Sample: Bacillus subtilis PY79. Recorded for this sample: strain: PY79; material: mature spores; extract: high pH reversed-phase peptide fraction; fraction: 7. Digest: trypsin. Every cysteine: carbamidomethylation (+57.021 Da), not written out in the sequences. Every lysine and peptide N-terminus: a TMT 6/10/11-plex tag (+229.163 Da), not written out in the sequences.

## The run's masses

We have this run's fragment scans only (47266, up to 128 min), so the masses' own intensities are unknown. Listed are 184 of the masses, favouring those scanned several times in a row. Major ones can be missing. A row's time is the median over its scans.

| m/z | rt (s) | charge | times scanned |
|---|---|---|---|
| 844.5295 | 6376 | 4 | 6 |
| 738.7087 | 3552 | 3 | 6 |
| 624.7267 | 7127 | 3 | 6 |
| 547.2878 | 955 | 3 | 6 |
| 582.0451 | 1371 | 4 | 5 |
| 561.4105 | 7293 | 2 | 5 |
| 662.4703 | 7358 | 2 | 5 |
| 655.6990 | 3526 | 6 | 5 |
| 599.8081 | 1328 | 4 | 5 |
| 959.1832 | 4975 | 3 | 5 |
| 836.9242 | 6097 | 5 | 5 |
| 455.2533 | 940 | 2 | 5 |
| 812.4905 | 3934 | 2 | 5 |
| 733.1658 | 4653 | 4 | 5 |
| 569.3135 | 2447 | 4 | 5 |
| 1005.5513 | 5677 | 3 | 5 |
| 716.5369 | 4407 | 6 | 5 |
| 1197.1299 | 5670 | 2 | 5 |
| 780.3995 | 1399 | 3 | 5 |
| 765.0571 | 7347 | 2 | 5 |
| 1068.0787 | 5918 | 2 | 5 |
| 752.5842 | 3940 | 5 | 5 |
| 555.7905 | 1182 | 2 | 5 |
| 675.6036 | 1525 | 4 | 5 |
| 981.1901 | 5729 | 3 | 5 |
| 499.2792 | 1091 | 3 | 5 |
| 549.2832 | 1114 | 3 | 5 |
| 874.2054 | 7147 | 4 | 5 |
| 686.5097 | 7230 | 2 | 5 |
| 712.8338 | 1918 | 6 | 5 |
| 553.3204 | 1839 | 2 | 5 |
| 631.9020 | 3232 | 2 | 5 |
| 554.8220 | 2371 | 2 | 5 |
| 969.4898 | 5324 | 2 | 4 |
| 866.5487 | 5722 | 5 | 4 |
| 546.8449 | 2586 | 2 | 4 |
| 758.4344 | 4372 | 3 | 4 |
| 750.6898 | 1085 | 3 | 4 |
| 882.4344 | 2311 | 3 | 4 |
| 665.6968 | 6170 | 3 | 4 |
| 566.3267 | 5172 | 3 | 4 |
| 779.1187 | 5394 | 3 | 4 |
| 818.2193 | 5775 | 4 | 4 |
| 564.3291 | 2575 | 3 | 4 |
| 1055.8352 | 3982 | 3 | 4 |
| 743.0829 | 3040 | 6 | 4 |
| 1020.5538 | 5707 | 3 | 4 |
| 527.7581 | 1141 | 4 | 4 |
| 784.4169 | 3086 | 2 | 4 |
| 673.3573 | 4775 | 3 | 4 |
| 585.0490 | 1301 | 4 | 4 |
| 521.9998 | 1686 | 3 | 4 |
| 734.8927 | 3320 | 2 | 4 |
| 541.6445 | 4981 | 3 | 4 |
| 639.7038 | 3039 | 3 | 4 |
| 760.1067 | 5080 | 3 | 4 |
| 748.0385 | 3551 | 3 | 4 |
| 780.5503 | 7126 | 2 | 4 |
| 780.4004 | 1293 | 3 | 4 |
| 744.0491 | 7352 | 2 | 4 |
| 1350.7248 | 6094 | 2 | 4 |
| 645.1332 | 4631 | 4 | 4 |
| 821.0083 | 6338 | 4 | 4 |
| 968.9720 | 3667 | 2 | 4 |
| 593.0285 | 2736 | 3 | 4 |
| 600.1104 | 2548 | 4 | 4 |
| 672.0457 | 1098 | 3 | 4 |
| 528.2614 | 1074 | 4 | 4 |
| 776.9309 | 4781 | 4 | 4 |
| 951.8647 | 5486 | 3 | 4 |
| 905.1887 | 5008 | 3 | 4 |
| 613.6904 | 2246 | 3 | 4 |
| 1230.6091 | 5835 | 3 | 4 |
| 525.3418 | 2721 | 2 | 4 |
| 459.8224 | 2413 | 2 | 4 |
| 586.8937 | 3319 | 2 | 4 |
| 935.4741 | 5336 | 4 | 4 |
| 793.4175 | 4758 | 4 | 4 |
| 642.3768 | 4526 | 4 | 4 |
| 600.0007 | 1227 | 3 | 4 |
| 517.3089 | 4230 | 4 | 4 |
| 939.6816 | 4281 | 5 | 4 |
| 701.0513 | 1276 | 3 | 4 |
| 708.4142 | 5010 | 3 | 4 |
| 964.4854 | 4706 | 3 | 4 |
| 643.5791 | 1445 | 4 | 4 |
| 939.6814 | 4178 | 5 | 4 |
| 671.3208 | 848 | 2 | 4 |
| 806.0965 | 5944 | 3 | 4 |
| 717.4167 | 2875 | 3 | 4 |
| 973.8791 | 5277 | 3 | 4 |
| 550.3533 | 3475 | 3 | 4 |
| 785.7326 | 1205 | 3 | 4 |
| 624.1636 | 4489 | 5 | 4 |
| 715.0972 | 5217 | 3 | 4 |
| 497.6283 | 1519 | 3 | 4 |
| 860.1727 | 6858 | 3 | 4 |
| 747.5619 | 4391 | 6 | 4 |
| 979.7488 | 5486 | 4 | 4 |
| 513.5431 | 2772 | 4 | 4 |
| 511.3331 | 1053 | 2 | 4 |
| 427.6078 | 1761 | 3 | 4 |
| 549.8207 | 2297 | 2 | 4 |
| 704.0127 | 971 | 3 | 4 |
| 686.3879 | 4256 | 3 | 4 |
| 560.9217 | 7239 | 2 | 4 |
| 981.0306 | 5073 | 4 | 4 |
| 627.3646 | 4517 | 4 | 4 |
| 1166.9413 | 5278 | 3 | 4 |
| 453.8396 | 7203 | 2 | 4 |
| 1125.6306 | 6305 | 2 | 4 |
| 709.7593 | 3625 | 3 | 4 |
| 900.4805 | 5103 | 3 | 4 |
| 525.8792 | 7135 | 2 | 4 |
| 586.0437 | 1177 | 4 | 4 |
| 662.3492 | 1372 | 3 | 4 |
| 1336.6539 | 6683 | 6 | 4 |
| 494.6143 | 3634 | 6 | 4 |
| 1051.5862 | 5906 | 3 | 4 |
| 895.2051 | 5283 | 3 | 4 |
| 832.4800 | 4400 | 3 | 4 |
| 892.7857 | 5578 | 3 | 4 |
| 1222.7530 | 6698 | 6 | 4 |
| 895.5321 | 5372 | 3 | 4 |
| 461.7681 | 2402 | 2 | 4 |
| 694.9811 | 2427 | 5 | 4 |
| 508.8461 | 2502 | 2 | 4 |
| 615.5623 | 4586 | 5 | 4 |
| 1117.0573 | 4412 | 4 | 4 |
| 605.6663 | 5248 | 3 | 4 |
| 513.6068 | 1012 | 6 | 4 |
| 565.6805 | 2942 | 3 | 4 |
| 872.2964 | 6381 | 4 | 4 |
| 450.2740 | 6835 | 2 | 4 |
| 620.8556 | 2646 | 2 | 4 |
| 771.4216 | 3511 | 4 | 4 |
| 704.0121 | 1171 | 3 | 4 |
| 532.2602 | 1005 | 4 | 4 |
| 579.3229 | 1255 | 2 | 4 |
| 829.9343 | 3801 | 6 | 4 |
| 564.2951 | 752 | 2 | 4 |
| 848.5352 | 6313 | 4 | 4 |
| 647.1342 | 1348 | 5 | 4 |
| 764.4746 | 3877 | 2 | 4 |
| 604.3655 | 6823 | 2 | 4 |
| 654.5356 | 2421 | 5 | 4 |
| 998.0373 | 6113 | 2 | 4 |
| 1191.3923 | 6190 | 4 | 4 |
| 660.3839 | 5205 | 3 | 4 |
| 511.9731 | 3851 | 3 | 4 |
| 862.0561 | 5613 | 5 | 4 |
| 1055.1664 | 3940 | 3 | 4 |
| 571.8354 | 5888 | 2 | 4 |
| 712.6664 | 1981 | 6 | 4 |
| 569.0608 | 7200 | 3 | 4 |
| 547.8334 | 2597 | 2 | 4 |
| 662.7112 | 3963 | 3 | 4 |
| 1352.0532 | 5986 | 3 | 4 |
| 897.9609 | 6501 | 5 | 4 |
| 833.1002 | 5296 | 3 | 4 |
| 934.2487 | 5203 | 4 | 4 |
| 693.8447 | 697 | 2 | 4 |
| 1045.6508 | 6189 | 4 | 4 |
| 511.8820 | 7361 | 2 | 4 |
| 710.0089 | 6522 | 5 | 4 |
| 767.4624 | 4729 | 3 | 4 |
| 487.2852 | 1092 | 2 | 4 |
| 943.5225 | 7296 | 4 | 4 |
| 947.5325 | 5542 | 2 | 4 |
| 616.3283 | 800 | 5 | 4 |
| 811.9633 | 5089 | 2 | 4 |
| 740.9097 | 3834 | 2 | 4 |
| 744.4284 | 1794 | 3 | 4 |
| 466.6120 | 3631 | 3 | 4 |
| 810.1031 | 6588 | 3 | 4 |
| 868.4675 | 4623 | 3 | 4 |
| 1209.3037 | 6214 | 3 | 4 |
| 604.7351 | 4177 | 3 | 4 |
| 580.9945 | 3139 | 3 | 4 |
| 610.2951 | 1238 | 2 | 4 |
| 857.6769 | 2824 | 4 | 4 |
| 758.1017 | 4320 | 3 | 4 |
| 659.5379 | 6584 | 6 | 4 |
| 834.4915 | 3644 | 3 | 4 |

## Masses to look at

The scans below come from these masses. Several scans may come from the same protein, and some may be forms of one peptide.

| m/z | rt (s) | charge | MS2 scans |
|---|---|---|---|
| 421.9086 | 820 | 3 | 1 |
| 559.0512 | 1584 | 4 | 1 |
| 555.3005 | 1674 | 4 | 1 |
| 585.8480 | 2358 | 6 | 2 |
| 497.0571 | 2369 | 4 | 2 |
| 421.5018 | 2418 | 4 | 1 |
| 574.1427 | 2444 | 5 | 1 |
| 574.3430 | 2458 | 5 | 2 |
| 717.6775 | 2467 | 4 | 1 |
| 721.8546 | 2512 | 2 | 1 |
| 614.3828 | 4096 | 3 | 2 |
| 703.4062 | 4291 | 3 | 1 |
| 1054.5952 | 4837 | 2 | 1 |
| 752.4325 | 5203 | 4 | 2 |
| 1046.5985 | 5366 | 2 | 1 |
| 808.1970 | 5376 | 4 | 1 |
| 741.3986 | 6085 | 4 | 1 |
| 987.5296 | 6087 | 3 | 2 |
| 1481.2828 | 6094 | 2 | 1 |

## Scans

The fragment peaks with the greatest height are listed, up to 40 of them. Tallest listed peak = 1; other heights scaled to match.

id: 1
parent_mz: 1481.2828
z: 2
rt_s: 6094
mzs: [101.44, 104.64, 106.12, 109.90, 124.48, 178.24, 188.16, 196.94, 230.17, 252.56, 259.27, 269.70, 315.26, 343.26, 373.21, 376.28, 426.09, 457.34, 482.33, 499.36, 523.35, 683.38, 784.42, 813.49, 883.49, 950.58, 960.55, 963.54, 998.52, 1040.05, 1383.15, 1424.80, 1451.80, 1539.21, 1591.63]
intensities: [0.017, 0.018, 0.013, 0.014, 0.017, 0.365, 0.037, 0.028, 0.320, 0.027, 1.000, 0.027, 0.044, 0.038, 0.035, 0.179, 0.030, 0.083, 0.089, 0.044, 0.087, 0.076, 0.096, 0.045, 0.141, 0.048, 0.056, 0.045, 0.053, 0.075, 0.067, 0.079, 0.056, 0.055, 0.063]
Fragment annotation:
y_1	376.28
y_2	523.35
y_3	683.38
y_4	784.42
y_5	883.49
y_6	998.52
b_1	343.26
b_2	499.36
b_10	1451.80
b_2-NH3	482.33
b_6-NH3	960.55
a_1	315.26
tag ion	230.17
Sequence: LRPSFFPFTEPSVEVDVTCFK isolated at M+1
Confidence: fairly confident
From: Phenylalanine--tRNA ligase alpha subunit (pheS, P17921)

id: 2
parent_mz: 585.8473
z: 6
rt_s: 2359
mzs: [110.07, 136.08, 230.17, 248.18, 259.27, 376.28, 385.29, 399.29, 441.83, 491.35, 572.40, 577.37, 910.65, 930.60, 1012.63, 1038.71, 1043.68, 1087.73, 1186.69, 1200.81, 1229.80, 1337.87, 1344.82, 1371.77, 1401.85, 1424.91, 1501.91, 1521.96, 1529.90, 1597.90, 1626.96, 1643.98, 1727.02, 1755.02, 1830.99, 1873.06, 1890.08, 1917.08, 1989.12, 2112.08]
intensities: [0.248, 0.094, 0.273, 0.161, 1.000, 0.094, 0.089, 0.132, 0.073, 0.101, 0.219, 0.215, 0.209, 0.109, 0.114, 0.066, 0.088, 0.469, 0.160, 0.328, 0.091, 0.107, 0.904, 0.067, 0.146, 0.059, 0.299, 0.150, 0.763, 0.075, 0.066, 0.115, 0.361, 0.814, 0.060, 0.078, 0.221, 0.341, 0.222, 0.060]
Fragment annotation:
y_1	376.28
y_3	572.40
y_6	1087.73
y_7	1200.81
y_8	1337.87
y_9	1424.91
y_10	1521.96
b_5	1229.80
b_6	1344.82
b_7	1401.85
b_8	1529.90
b_9	1626.96
b_10	1755.02
b_12	1989.12
a_8	1501.91
a_10	1727.02
immonium H	110.07
immonium Y	136.08
tag ion	230.17
Sequence: GNNKKN[Deamidated]GQPQYAPSHLGTKPVK
Confidence: fairly confident
From: Small, acid-soluble spore protein N (sspN, Q7WY69)

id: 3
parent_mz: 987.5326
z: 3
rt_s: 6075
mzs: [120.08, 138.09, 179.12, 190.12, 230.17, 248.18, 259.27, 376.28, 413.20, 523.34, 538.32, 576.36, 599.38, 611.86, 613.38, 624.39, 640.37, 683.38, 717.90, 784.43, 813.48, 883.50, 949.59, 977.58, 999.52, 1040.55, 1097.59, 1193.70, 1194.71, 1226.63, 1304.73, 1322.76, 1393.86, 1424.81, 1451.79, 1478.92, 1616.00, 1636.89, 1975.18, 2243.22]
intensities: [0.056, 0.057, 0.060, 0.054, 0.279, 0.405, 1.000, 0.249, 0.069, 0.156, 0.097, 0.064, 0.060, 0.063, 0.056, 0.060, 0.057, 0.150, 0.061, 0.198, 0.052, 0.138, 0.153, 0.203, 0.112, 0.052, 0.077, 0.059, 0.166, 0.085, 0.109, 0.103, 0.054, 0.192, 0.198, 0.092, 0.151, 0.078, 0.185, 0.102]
Fragment annotation:
y_1	376.28
y_2	523.34
y_3	683.38
y_4	784.43
y_5	883.50
y_7	1097.59
y_8	1226.63
b_6	977.58
b_9	1322.76
b_10	1451.79
b_5-NH3	813.48
b_9-H2O	1304.73
a_6	949.59
internal EPSV	413.20
immonium F	120.08
tag ion	230.17
Sequence: LRPSFFPFTEPSVEVDVTCFK
Confidence: fairly confident
From: Phenylalanine--tRNA ligase alpha subunit (pheS, P17921)

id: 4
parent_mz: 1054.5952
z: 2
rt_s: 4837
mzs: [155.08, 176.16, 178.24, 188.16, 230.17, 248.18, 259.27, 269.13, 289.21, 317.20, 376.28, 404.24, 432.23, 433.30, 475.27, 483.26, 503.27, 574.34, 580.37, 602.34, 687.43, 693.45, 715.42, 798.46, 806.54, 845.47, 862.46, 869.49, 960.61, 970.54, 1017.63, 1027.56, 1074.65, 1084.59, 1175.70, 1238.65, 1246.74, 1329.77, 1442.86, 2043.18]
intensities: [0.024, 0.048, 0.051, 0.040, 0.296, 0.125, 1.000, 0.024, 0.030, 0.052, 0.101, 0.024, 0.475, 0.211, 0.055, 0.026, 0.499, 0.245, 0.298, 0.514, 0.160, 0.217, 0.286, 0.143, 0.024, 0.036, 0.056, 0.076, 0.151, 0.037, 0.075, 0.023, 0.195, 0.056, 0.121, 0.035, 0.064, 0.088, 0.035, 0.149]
Fragment annotation:
y_1	376.28
y_2	433.30
y_3	580.37
y_4	693.45
y_5	806.54
y_7	960.61
y_8	1017.63
y_9	1074.65
y_10	1175.70
y_11	1246.74
b_1	317.20
b_2	432.23
b_3	503.27
b_4	602.34
b_5	715.42
b_6	862.46
y_12-CH4SO	1329.77
y_13-CH4SO	1442.86
b_6-CH4SO	798.46
b_7-CH4SO	869.49
b_8-CH4SO	970.54
b_9-CH4SO	1027.56
b_10-CH4SO	1084.59
b_12-CH4SO	1238.65
a_1	289.21
a_2	404.24
a_3	475.27
a_4	574.34
a_5	687.43
internal GP	155.08
internal GGPG	269.13
tag ion	230.17
Sequence: SDAVIM[Oxidation]ATGGPGIIFGK
Confidence: confident
From: Succinate dehydrogenase flavoprotein subunit (sdhA, P08065)

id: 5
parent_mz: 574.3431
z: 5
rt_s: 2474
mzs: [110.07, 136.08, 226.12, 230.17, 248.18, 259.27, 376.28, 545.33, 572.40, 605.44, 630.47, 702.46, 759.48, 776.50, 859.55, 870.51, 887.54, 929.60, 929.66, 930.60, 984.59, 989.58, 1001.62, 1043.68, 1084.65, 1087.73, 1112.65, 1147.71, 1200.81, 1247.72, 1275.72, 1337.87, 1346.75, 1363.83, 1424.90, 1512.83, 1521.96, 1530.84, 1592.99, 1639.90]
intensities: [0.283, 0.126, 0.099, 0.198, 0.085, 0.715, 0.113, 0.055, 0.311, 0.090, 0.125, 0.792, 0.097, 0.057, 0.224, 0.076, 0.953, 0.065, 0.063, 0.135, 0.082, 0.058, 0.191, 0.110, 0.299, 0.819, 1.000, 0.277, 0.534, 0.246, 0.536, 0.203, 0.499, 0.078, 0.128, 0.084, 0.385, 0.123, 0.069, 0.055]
Against scan 2, this peptide measures about 642.36 Da lighter. The peaks in common include that scan's y_1, y_3, y_6, y_7, y_8, y_9 and y_10. Moved by the same mass: scan 2's b_6 to 702.46 (b_2 here), b_7 to 759.48 (b_3 here), b_8 to 887.54 (b_4 here), b_9 to 984.59 (b_5 here), b_10 to 1112.65 (b_6 here).
Fragment annotation:
y_1	376.28
y_3	572.40
y_4	929.66
y_6	1087.73
y_7	1200.81
y_8	1337.87
y_9	1424.90
y_10	1521.96
y_11	1592.99
b_2	702.46
b_3	759.48
b_4	887.54
b_5	984.59
b_6	1112.65
b_7	1275.72
b_8	1346.75
b_10	1530.84
b_4-NH3	870.51
b_10-H2O	1512.83
a_4	859.55
a_6	1084.65
a_7	1247.72
internal QP	226.12
immonium H	110.07
immonium Y	136.08
tag ion	230.17
Sequence: KN[Deamidated]GQPQYAPSHLGTKPVK
Confidence: confident
From: Small, acid-soluble spore protein N (sspN, Q7WY69)

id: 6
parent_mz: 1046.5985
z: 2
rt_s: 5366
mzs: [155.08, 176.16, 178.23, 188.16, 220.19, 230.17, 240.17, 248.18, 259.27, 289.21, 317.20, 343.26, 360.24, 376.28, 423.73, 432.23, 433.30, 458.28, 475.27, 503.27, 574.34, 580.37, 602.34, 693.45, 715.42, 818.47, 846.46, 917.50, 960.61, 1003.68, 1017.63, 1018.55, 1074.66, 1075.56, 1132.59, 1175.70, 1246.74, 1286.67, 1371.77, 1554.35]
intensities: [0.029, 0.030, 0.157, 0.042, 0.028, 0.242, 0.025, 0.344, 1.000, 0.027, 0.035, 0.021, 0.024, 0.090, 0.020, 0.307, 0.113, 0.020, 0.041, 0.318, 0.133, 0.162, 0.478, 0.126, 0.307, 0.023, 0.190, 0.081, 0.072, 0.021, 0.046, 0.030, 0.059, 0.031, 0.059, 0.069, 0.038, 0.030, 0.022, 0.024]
Against scan 4, the neutral mass is about 15.99 Da lighter. Recurring here: that scan's y_2, y_3, y_4, y_7, y_8, y_9, y_10 and y_11. Shifted by that mass: scan 4's b_6 to 846.46.
Fragment annotation:
y_1	376.28
y_2	433.30
y_3	580.37
y_4	693.45
y_7	960.61
y_8	1017.63
y_9	1074.66
y_10	1175.70
y_11	1246.74
b_1	317.20
b_2	432.23
b_3	503.27
b_4	602.34
b_5	715.42
b_6	846.46
b_7	917.50
b_8	1018.55
b_9	1075.56
b_10	1132.59
b_12	1286.67
a_1	289.21
a_3	475.27
a_4	574.34
a_6	818.47
internal GP	155.08
tag ion	230.17
Sequence: SDAVIMATGGPGIIFGK
Confidence: confident
From: Succinate dehydrogenase flavoprotein subunit (sdhA, P08065)

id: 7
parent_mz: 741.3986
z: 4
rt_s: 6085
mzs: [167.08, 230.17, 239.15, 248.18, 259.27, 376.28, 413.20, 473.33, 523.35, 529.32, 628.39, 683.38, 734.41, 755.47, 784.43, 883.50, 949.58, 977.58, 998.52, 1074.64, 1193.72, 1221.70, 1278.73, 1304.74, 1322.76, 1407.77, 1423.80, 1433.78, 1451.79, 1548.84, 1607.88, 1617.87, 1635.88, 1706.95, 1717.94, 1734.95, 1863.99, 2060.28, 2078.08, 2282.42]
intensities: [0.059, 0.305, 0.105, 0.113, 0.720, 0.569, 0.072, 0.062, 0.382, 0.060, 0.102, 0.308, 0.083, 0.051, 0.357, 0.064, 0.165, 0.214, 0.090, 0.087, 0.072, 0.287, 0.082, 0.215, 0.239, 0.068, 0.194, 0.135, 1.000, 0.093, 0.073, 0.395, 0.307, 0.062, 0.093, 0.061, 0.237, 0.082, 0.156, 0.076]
Fragment annotation:
y_1	376.28
y_2	523.35
y_3	683.38
y_4	784.43
y_5	883.50
y_6	998.52
b_6	977.58
b_7	1074.64
b_8	1221.70
b_9	1322.76
b_10	1451.79
b_11	1548.84
b_12	1635.88
b_13	1734.95
b_14	1863.99
b_16	2078.08
b_9-H2O	1304.74
b_10-H2O	1433.78
b_12-H2O	1617.87
a_6	949.58
a_10	1423.80
a_12	1607.88
a_13	1706.95
internal EPSV	413.20
tag ion	230.17
Sequence: LRPSFFPFTEPSVEVDVTCFK isolated at M+2
Confidence: confident
From: Phenylalanine--tRNA ligase alpha subunit (pheS, P17921)

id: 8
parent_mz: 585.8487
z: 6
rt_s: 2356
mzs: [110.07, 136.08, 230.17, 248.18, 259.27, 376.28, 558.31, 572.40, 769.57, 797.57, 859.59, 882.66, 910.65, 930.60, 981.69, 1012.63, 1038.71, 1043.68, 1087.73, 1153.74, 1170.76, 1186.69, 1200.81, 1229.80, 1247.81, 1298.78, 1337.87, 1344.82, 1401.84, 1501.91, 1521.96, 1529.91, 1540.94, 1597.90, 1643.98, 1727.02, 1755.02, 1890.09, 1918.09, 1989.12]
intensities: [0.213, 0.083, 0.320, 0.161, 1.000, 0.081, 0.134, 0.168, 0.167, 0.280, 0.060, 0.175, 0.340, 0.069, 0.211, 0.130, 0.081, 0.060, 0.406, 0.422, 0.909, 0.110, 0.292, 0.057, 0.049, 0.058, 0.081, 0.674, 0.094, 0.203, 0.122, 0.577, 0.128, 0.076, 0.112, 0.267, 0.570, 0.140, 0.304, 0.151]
The same precursor as scan 2 and at about the same time. The peaks in common include that scan's b_10, b_12, y_1, y_3, y_6, y_7, y_8 and y_10.
Fragment annotation:
y_1	376.28
y_3	572.40
y_6	1087.73
y_7	1200.81
y_8	1337.87
y_10	1521.96
b_5	1229.80
b_6	1344.82
b_7	1401.84
b_8	1529.91
b_10	1755.02
b_11	1918.09
b_12	1989.12
a_8	1501.91
a_10	1727.02
a_11	1890.09
immonium H	110.07
immonium Y	136.08
tag ion	230.17
Sequence: GNNKKN[Deamidated]GQPQYAPSHLGTKPVK
Confidence: fairly confident
From: Small, acid-soluble spore protein N (sspN, Q7WY69)

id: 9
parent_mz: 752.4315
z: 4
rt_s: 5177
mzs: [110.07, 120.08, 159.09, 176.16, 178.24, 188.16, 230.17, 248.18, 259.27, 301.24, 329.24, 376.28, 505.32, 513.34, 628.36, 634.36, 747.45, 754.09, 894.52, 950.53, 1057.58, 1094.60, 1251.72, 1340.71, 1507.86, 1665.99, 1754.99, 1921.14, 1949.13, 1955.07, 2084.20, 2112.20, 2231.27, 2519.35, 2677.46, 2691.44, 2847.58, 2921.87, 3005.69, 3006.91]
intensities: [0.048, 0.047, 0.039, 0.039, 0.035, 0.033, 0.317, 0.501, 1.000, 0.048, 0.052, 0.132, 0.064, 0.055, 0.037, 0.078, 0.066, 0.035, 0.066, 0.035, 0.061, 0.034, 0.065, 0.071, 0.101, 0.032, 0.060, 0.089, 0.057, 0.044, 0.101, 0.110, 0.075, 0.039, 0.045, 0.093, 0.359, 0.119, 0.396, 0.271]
Fragment annotation:
y_1	376.28
y_2	505.32
y_3	634.36
y_4	747.45
y_5	894.52
y_6	1057.58
y_8	1340.71
y_10	1754.99
y_15	2677.46
b_1	329.24
b_6	1251.72
b_8	1665.99
b_10	1949.13
b_11	2112.20
a_1	301.24
a_10	1921.14
a_11	2084.20
precursor	3005.69
immonium F	120.08
immonium W	159.09
tag ion	230.17
Sequence: VWTYKDGKPWYFLEEK isolated at M+1
Confidence: confident
From: Succinate dehydrogenase flavoprotein subunit (sdhA, P08065)

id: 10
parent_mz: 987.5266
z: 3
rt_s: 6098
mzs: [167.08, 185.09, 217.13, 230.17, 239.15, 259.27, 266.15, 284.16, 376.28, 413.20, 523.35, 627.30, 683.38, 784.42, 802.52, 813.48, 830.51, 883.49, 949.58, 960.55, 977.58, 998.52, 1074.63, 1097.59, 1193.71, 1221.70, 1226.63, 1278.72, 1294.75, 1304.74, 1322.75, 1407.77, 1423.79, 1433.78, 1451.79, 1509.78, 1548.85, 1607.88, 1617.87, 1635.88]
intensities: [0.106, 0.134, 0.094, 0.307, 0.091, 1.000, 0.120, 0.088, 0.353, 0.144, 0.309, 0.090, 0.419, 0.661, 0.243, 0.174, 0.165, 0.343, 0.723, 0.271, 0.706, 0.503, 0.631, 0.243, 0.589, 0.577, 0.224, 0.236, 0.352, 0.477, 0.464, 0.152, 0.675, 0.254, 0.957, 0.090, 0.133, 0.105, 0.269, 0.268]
The same precursor as scan 3 and at about the same time. The peaks in common include scan 3's b_10, y_1, y_2, y_3, y_4, y_5, y_7 and y_8.
Fragment annotation:
y_1	376.28
y_2	523.35
y_3	683.38
y_4	784.42
y_5	883.49
y_6	998.52
y_7	1097.59
y_8	1226.63
y_11	1509.78
b_5	830.51
b_6	977.58
b_7	1074.63
b_8	1221.70
b_9	1322.75
b_10	1451.79
b_11	1548.85
b_12	1635.88
b_5-NH3	813.48
b_6-NH3	960.55
b_9-H2O	1304.74
b_10-H2O	1433.78
b_12-H2O	1617.87
a_5	802.52
a_6	949.58
a_8	1193.71
a_9	1294.75
a_10	1423.79
a_12	1607.88
internal PS-H2O	167.08
internal PS	185.09
internal PSV-H2O	266.15
internal PSV	284.16
internal EPSV	413.20
internal PSVEVD	627.30
tag ion	230.17
Sequence: LRPSFFPFTEPSVEVDVTCFK
Confidence: confident
From: Phenylalanine--tRNA ligase alpha subunit (pheS, P17921)

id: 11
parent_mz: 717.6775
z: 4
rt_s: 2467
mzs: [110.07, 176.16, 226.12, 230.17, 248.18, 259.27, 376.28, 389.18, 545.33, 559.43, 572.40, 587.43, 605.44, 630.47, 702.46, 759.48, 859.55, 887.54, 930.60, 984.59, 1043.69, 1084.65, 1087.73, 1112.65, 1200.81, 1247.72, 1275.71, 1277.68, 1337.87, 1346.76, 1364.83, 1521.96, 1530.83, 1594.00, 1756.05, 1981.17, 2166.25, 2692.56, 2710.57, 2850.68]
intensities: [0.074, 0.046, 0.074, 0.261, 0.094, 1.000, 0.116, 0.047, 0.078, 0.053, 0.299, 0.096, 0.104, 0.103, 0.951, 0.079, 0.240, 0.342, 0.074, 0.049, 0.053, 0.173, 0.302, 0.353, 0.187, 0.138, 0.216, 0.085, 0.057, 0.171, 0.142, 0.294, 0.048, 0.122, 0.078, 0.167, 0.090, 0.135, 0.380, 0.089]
The same neutral mass as scan 5, at another charge and at about the same time. The peaks in common include that scan's b_8, b_10, y_1, y_3, y_6, y_7, y_8 and y_10.
Fragment annotation:
y_1	376.28
y_3	572.40
y_6	1087.73
y_7	1200.81
y_8	1337.87
y_10	1521.96
y_12	1756.05
y_14	1981.17
y_16	2166.25
b_1	587.43
b_2	702.46
b_3	759.48
b_4	887.54
b_5	984.59
b_6	1112.65
b_7	1275.71
b_8	1346.76
b_10	1530.83
a_1	559.43
a_4	859.55
a_6	1084.65
a_7	1247.72
internal QP	226.12
internal PQY	389.18
immonium H	110.07
tag ion	230.17
Sequence: KN[Deamidated]GQPQYAPSHLGTKPVK
Confidence: confident
From: Small, acid-soluble spore protein N (sspN, Q7WY69)

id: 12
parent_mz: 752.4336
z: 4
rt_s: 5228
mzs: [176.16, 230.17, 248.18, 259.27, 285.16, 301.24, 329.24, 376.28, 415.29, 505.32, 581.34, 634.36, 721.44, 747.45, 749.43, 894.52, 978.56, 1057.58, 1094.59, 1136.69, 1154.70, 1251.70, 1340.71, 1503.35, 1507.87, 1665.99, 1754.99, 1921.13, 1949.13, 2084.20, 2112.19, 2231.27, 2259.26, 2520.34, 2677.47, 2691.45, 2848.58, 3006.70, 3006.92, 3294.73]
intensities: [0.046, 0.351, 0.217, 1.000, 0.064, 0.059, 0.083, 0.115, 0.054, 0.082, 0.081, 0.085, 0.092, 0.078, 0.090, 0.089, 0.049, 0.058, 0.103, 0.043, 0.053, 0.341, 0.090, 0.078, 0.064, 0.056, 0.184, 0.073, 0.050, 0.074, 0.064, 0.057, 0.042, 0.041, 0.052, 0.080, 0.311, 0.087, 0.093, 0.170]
Fragment annotation:
y_1	376.28
y_2	505.32
y_3	634.36
y_4	747.45
y_5	894.52
y_6	1057.58
y_8	1340.71
y_10	1754.99
y_15	2677.47
b_1	329.24
b_5	1136.69
b_8	1665.99
b_10	1949.13
b_11	2112.19
b_12	2259.26
a_1	301.24
a_10	1921.13
a_11	2084.20
a_12	2231.27
precursor²⁺	1503.35
tag ion	230.17
Sequence: VWTYKDGKPWYFLEEK isolated at M+1
Confidence: confident
From: Succinate dehydrogenase flavoprotein subunit (sdhA, P08065)

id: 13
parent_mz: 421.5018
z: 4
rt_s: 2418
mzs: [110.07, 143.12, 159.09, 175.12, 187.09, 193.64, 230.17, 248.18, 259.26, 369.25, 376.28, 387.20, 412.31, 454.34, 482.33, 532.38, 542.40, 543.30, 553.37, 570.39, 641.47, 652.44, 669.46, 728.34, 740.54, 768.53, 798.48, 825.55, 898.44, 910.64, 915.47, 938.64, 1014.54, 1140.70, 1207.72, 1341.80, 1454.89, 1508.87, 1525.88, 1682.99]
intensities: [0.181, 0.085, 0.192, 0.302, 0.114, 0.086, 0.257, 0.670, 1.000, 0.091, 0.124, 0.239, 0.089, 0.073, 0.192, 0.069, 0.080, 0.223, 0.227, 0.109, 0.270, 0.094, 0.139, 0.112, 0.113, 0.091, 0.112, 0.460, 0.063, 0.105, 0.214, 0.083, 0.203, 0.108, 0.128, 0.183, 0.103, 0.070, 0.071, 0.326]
Fragment annotation:
y_1	175.12
y_3	387.20
y_4	543.30
y_8	915.47
y_9	1014.54
b_1²⁺	193.64
b_3	570.39
b_4	669.46
b_5	768.53
b_6	825.55
b_7	938.64
b_9	1140.70
b_12	1508.87
y_6-NH3	728.34
y_8-NH3	898.44
b_2-NH3	482.33
b_3-NH3	553.37
b_4-NH3	652.44
a_3	542.40
a_4	641.47
a_5	740.54
a_7	910.64
precursor	1682.99
tag ion	230.17
Sequence: RIAVVGLSDRPDR
Confidence: confident
From: Uncharacterized protein YneT (yneT, Q45065)

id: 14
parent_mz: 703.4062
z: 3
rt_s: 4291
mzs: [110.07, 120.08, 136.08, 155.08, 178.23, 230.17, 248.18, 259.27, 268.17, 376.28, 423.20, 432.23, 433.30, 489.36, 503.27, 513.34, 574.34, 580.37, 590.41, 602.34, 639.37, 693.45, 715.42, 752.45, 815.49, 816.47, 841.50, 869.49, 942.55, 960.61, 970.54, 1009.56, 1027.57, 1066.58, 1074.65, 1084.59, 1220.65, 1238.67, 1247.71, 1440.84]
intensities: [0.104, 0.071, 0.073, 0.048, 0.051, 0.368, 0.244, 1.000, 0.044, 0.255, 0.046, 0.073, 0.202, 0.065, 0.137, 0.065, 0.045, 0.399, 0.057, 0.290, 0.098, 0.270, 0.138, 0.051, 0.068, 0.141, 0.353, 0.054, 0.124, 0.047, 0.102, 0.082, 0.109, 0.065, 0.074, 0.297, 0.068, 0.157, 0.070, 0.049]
The same neutral mass as scan 4, in a different charge state, but 9 min earlier. Shared peaks include that scan's b_4, b_5, y_1, y_2, y_3, y_4, y_7 and y_9.
Fragment annotation:
y_1	376.28
y_2	433.30
y_3	580.37
y_4	693.45
y_7	960.61
y_9	1074.65
b_2	432.23
b_3	503.27
b_4	602.34
b_5	715.42
b_7-CH4SO	869.49
b_8-CH4SO	970.54
b_10-CH4SO	1084.59
b_12-CH4SO	1238.67
a_4	574.34
internal PGI	268.17
immonium F	120.08
tag ion	230.17
Sequence: SDAVIM[Oxidation]ATGGPGIIFGK
Confidence: fairly confident
From: Succinate dehydrogenase flavoprotein subunit (sdhA, P08065)

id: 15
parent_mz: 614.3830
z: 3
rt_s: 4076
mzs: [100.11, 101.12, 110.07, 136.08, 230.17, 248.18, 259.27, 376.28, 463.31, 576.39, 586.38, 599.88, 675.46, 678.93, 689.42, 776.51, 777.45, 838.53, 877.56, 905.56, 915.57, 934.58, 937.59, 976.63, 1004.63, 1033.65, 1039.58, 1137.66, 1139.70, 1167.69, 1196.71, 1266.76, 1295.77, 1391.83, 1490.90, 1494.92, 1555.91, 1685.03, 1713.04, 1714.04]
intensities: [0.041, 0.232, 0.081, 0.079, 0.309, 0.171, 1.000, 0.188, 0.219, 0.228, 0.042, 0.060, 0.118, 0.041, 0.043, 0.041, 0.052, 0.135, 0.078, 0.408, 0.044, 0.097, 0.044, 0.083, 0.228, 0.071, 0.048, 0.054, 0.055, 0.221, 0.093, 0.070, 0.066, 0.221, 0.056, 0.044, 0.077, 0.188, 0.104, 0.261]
Fragment annotation: no ion series assigned
Sequence: unidentified

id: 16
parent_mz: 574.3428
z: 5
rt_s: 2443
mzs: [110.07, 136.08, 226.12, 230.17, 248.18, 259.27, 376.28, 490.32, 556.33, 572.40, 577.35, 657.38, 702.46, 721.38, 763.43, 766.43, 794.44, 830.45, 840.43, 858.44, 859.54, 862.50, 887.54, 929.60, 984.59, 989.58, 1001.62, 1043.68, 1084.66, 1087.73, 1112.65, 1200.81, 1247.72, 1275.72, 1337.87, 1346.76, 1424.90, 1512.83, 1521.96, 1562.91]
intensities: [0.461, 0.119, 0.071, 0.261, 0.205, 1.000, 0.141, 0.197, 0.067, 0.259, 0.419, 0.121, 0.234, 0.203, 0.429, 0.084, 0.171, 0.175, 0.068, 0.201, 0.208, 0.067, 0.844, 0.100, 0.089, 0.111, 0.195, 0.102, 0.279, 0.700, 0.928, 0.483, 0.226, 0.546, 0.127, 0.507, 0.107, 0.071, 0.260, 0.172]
The same precursor as scan 5. The peaks in common include that scan's b_8, y_1, y_3, y_6, y_7, y_8, y_9 and y_10.
Fragment annotation:
y_1	376.28
y_3	572.40
y_6	1087.73
y_7	1200.81
y_8	1337.87
y_9	1424.90
y_10	1521.96
b_2	702.46
b_4	887.54
b_5	984.59
b_6	1112.65
b_7	1275.72
b_8	1346.76
b_10-H2O	1512.83
a_4	859.54
a_6	1084.66
a_7	1247.72
internal QP	226.12
immonium H	110.07
immonium Y	136.08
tag ion	230.17
Sequence: KN[Deamidated]GQPQYAPSHLGTKPVK
Confidence: confident
From: Small, acid-soluble spore protein N (sspN, Q7WY69)

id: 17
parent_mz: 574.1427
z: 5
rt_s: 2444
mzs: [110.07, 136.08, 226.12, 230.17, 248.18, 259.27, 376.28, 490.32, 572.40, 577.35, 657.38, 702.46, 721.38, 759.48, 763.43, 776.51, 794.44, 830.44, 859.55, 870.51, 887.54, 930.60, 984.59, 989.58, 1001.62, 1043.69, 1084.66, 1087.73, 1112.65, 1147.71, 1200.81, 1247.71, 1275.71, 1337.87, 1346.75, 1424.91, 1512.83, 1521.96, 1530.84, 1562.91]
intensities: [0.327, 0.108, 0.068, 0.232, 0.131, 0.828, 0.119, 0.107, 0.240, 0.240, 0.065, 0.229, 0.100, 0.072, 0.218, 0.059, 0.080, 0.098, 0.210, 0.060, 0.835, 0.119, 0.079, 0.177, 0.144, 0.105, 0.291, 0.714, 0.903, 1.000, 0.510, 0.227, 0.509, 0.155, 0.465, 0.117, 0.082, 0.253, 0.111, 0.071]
Relative to scan 16, this peptide measures about 1.00 Da lighter. The peaks in common include scan 16's y_1, y_3, y_6, y_7, y_8, y_9 and y_10.
Fragment annotation:
y_1	376.28
y_3	572.40
y_6	1087.73
y_7	1200.81
y_8	1337.87
y_9	1424.91
y_10	1521.96
b_10-NH3	1512.83
immonium H	110.07
immonium Y	136.08
tag ion	230.17
Sequence: KNGQPQYAPSHLGTKPVK
Confidence: fairly confident
From: Small, acid-soluble spore protein N (sspN, Q7WY69)

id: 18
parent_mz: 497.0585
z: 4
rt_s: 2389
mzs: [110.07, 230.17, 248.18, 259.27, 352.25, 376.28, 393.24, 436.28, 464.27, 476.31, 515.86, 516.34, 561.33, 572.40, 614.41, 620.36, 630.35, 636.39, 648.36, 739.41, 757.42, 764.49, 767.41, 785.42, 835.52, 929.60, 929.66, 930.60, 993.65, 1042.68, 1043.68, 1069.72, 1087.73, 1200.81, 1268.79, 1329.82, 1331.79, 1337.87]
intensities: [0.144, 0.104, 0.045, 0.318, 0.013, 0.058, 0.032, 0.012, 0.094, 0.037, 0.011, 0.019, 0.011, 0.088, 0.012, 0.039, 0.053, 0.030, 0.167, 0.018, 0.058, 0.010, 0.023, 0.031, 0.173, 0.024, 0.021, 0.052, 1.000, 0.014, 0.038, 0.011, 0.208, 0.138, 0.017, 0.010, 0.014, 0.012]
Compared with scan 17, this peptide measures about 881.47 Da lighter. Recurring here: scan 17's y_1, y_3, y_6, y_7 and y_8.
Fragment annotation:
y_1	376.28
y_3	572.40
y_4	929.66
y_5²⁺	515.86
y_6	1087.73
y_7	1200.81
y_8	1337.87
b_1	393.24
b_2	464.27
b_3	561.33
b_4	648.36
b_5	785.42
y_6-H2O	1069.72
b_4-H2O	630.35
b_5-H2O	767.41
a_2	436.28
a_4	620.36
a_5	757.42
internal GTK	516.34
immonium H	110.07
tag ion	230.17
Sequence: YAPSHLGTKPVK
Confidence: confident
From: Small, acid-soluble spore protein N (sspN, Q7WY69)

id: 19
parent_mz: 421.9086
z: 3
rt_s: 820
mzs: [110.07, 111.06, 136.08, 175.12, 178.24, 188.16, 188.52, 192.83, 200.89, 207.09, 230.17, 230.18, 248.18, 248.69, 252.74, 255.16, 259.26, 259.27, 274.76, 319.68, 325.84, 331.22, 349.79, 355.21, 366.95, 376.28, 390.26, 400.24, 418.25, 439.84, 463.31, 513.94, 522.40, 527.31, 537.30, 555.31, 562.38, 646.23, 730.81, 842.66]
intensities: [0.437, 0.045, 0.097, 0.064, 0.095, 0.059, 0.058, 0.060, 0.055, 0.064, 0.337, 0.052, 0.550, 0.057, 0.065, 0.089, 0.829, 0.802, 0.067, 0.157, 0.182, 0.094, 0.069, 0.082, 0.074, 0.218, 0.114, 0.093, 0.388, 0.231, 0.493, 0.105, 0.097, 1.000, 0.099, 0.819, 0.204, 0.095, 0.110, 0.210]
Fragment annotation:
y_1	376.28
y_2	463.31
y_3	562.38
y_4²⁺	355.21
b_1	331.22
b_2	418.25
b_3	555.31
b_2-H2O	400.24
b_3-H2O	537.30
a_2	390.26
a_3	527.31
immonium H	110.07
tag ion	230.17
Sequence: TSHM[Oxidation]VSK
Confidence: confident
From: Uncharacterized protein YneT (yneT, Q45065)

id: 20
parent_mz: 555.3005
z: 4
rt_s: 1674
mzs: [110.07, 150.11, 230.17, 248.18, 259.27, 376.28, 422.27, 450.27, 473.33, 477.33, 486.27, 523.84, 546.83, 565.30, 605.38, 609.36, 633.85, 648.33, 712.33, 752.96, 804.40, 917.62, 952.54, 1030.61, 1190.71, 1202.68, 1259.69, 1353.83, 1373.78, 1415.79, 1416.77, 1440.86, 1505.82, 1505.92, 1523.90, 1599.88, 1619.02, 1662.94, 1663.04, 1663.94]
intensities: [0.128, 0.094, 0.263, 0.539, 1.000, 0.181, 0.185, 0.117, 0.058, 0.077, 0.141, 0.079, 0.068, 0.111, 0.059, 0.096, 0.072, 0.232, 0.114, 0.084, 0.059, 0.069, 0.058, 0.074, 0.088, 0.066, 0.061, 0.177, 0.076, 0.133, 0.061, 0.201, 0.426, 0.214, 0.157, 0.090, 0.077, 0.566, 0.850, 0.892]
Fragment annotation:
y_1	376.28
y_2	477.33
y_3	605.38
b_2-CH4SO	450.27
b_3-CH4SO	565.30
b_4-H2O	712.33
a_2	486.27
immonium H	110.07
tag ion	230.17
Sequence: M[Oxidation]HDTSGQRPIIMQTK isolated at M+1
Confidence: doubtful
From: Small, acid-soluble spore protein N (sspN, Q7WY69), if the peptide is right

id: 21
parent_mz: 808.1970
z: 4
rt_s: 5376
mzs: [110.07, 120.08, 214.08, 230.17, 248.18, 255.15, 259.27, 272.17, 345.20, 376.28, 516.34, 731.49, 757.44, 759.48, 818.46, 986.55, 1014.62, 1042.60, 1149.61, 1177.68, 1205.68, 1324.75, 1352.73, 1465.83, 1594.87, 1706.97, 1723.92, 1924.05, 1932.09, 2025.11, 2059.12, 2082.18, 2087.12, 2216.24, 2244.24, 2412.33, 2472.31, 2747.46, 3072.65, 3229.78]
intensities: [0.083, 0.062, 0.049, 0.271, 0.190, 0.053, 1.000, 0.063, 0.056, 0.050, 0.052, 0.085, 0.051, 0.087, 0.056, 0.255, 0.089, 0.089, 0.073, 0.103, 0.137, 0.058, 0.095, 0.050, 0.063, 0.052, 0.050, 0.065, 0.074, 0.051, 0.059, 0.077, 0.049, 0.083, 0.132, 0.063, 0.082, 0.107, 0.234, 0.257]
Fragment annotation:
y_2	272.17
y_7	818.46
y_9	986.55
y_10	1149.61
y_15	2025.11
b_1	345.20
b_3	759.48
b_5	1042.60
b_6	1205.68
b_8	1465.83
b_9	1594.87
b_10	1723.92
b_12	2244.24
b_14	2412.33
y_2-NH3	255.15
a_3	731.49
a_5	1014.62
a_6	1177.68
a_12	2216.24
precursor	3229.78
immonium F	120.08
tag ion	230.17
Sequence: DGKPWYFLEEKYPAYGNLVPR
Confidence: confident
From: Succinate dehydrogenase flavoprotein subunit (sdhA, P08065)

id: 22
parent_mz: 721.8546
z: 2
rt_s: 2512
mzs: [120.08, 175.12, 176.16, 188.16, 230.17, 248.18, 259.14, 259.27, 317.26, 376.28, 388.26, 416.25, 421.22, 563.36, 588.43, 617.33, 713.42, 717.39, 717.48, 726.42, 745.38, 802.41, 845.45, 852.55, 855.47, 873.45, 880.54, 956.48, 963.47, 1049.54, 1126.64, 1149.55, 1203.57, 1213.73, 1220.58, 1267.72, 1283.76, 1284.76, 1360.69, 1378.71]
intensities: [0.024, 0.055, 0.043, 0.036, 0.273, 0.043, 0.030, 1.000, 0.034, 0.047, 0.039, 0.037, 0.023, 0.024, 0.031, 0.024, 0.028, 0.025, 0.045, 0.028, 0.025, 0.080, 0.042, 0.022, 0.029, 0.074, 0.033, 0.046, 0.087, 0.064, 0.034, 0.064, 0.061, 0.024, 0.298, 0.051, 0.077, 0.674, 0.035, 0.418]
Fragment annotation:
y_1	175.12
b_1	416.25
b_3	617.33
b_4	745.38
b_5	802.41
b_6	873.45
y_2-NH3	259.14
y_9-CH4SO	963.47
b_7-CH4SO	956.48
b_8-H2O	1149.55
a_1	388.26
a_4	717.39
a_6	845.45
immonium F	120.08
tag ion	230.17
Sequence: WSNQGAM[Oxidation]FTR
Confidence: fairly confident
From: Succinate dehydrogenase flavoprotein subunit (sdhA, P08065)

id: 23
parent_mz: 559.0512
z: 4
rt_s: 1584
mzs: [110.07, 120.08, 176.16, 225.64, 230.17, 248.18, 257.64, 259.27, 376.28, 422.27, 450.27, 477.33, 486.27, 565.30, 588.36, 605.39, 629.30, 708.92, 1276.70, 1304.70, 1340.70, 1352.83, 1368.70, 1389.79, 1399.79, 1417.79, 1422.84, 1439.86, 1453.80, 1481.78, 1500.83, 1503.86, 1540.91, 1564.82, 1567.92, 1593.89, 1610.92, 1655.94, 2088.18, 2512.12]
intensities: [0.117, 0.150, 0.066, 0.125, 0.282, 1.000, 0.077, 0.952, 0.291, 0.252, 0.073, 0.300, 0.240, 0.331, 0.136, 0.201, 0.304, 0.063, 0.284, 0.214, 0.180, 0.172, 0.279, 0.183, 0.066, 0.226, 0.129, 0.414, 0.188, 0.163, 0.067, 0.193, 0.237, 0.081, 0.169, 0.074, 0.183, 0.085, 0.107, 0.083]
Fragment annotation:
y_1	376.28
y_2	477.33
y_3	605.39
y_10²⁺	708.92
y_11	1503.86
b_2²⁺	257.64
b_3	629.30
b_10	1368.70
b_11	1481.78
y_3-NH3	588.36
y_10-CH4SO	1352.83
y_10-NH3	1399.79
y_11-CH4SO	1439.86
y_12-CH4SO	1540.91
y_13-CH4SO	1655.94
b_2-CH4SO	450.27
b_3-CH4SO	565.30
b_10-CH4SO	1304.70
b_11-CH4SO	1417.79
b_12-CH4SO	1564.82
a_2	486.27
a_10	1340.70
a_11	1453.80
immonium H	110.07
tag ion	230.17
Sequence: M[Oxidation]HDTSGQRPIIM[Oxidation]QTK
Confidence: confident
From: Small, acid-soluble spore protein N (sspN, Q7WY69)

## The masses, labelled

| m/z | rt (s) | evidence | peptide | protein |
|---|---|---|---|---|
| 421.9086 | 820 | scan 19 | TSHM[Oxidation]VSK | yneT |
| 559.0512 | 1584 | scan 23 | M[Oxidation]HDTSGQRPIIM[Oxidation]QTK | sspN |
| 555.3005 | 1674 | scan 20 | M[Oxidation]HDTSGQRPIIMQTK isolated at M+1 (only a guess) | sspN, if the peptide is right |
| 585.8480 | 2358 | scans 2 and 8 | GNNKKN[Deamidated]GQPQYAPSHLGTKPVK | sspN |
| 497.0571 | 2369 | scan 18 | YAPSHLGTKPVK | sspN |
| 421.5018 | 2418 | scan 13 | RIAVVGLSDRPDR | yneT |
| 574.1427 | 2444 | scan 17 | KNGQPQYAPSHLGTKPVK | sspN |
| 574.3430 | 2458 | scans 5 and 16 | KN[Deamidated]GQPQYAPSHLGTKPVK | sspN |
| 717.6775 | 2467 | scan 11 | KN[Deamidated]GQPQYAPSHLGTKPVK | sspN |
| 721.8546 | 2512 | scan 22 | WSNQGAM[Oxidation]FTR | sdhA |
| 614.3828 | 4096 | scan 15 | unlabelled | - |
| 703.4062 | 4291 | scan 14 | SDAVIM[Oxidation]ATGGPGIIFGK | sdhA |
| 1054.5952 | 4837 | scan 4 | SDAVIM[Oxidation]ATGGPGIIFGK | sdhA |
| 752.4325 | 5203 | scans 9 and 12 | VWTYKDGKPWYFLEEK isolated at M+1 | sdhA |
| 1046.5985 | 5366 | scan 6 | SDAVIMATGGPGIIFGK | sdhA |
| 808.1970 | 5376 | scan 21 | DGKPWYFLEEKYPAYGNLVPR | sdhA |
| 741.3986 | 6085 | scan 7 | LRPSFFPFTEPSVEVDVTCFK isolated at M+2 | pheS |
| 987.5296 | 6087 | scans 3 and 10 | LRPSFFPFTEPSVEVDVTCFK | pheS |
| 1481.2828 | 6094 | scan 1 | LRPSFFPFTEPSVEVDVTCFK isolated at M+1 | pheS |

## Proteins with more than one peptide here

- Scans 2, 5, 8, 11, 16, 17, 18 and 23: 4 peptides of Small, acid-soluble spore protein N (sspN, Q7WY69). These scans cover residues 2-23 and 32-46 of its 48 residues. Scan 20 may belong here too.
- Scans 4, 6, 9, 12, 14, 21 and 22: 4 peptides of Succinate dehydrogenase flavoprotein subunit (sdhA, P08065). These scans cover residues 189-205, 260-285 and 497-506 of its 586 residues.
- Scans 13 and 19: 2 peptides of Uncharacterized protein YneT (yneT, Q45065). These scans cover residues 18-37 of its 135 residues.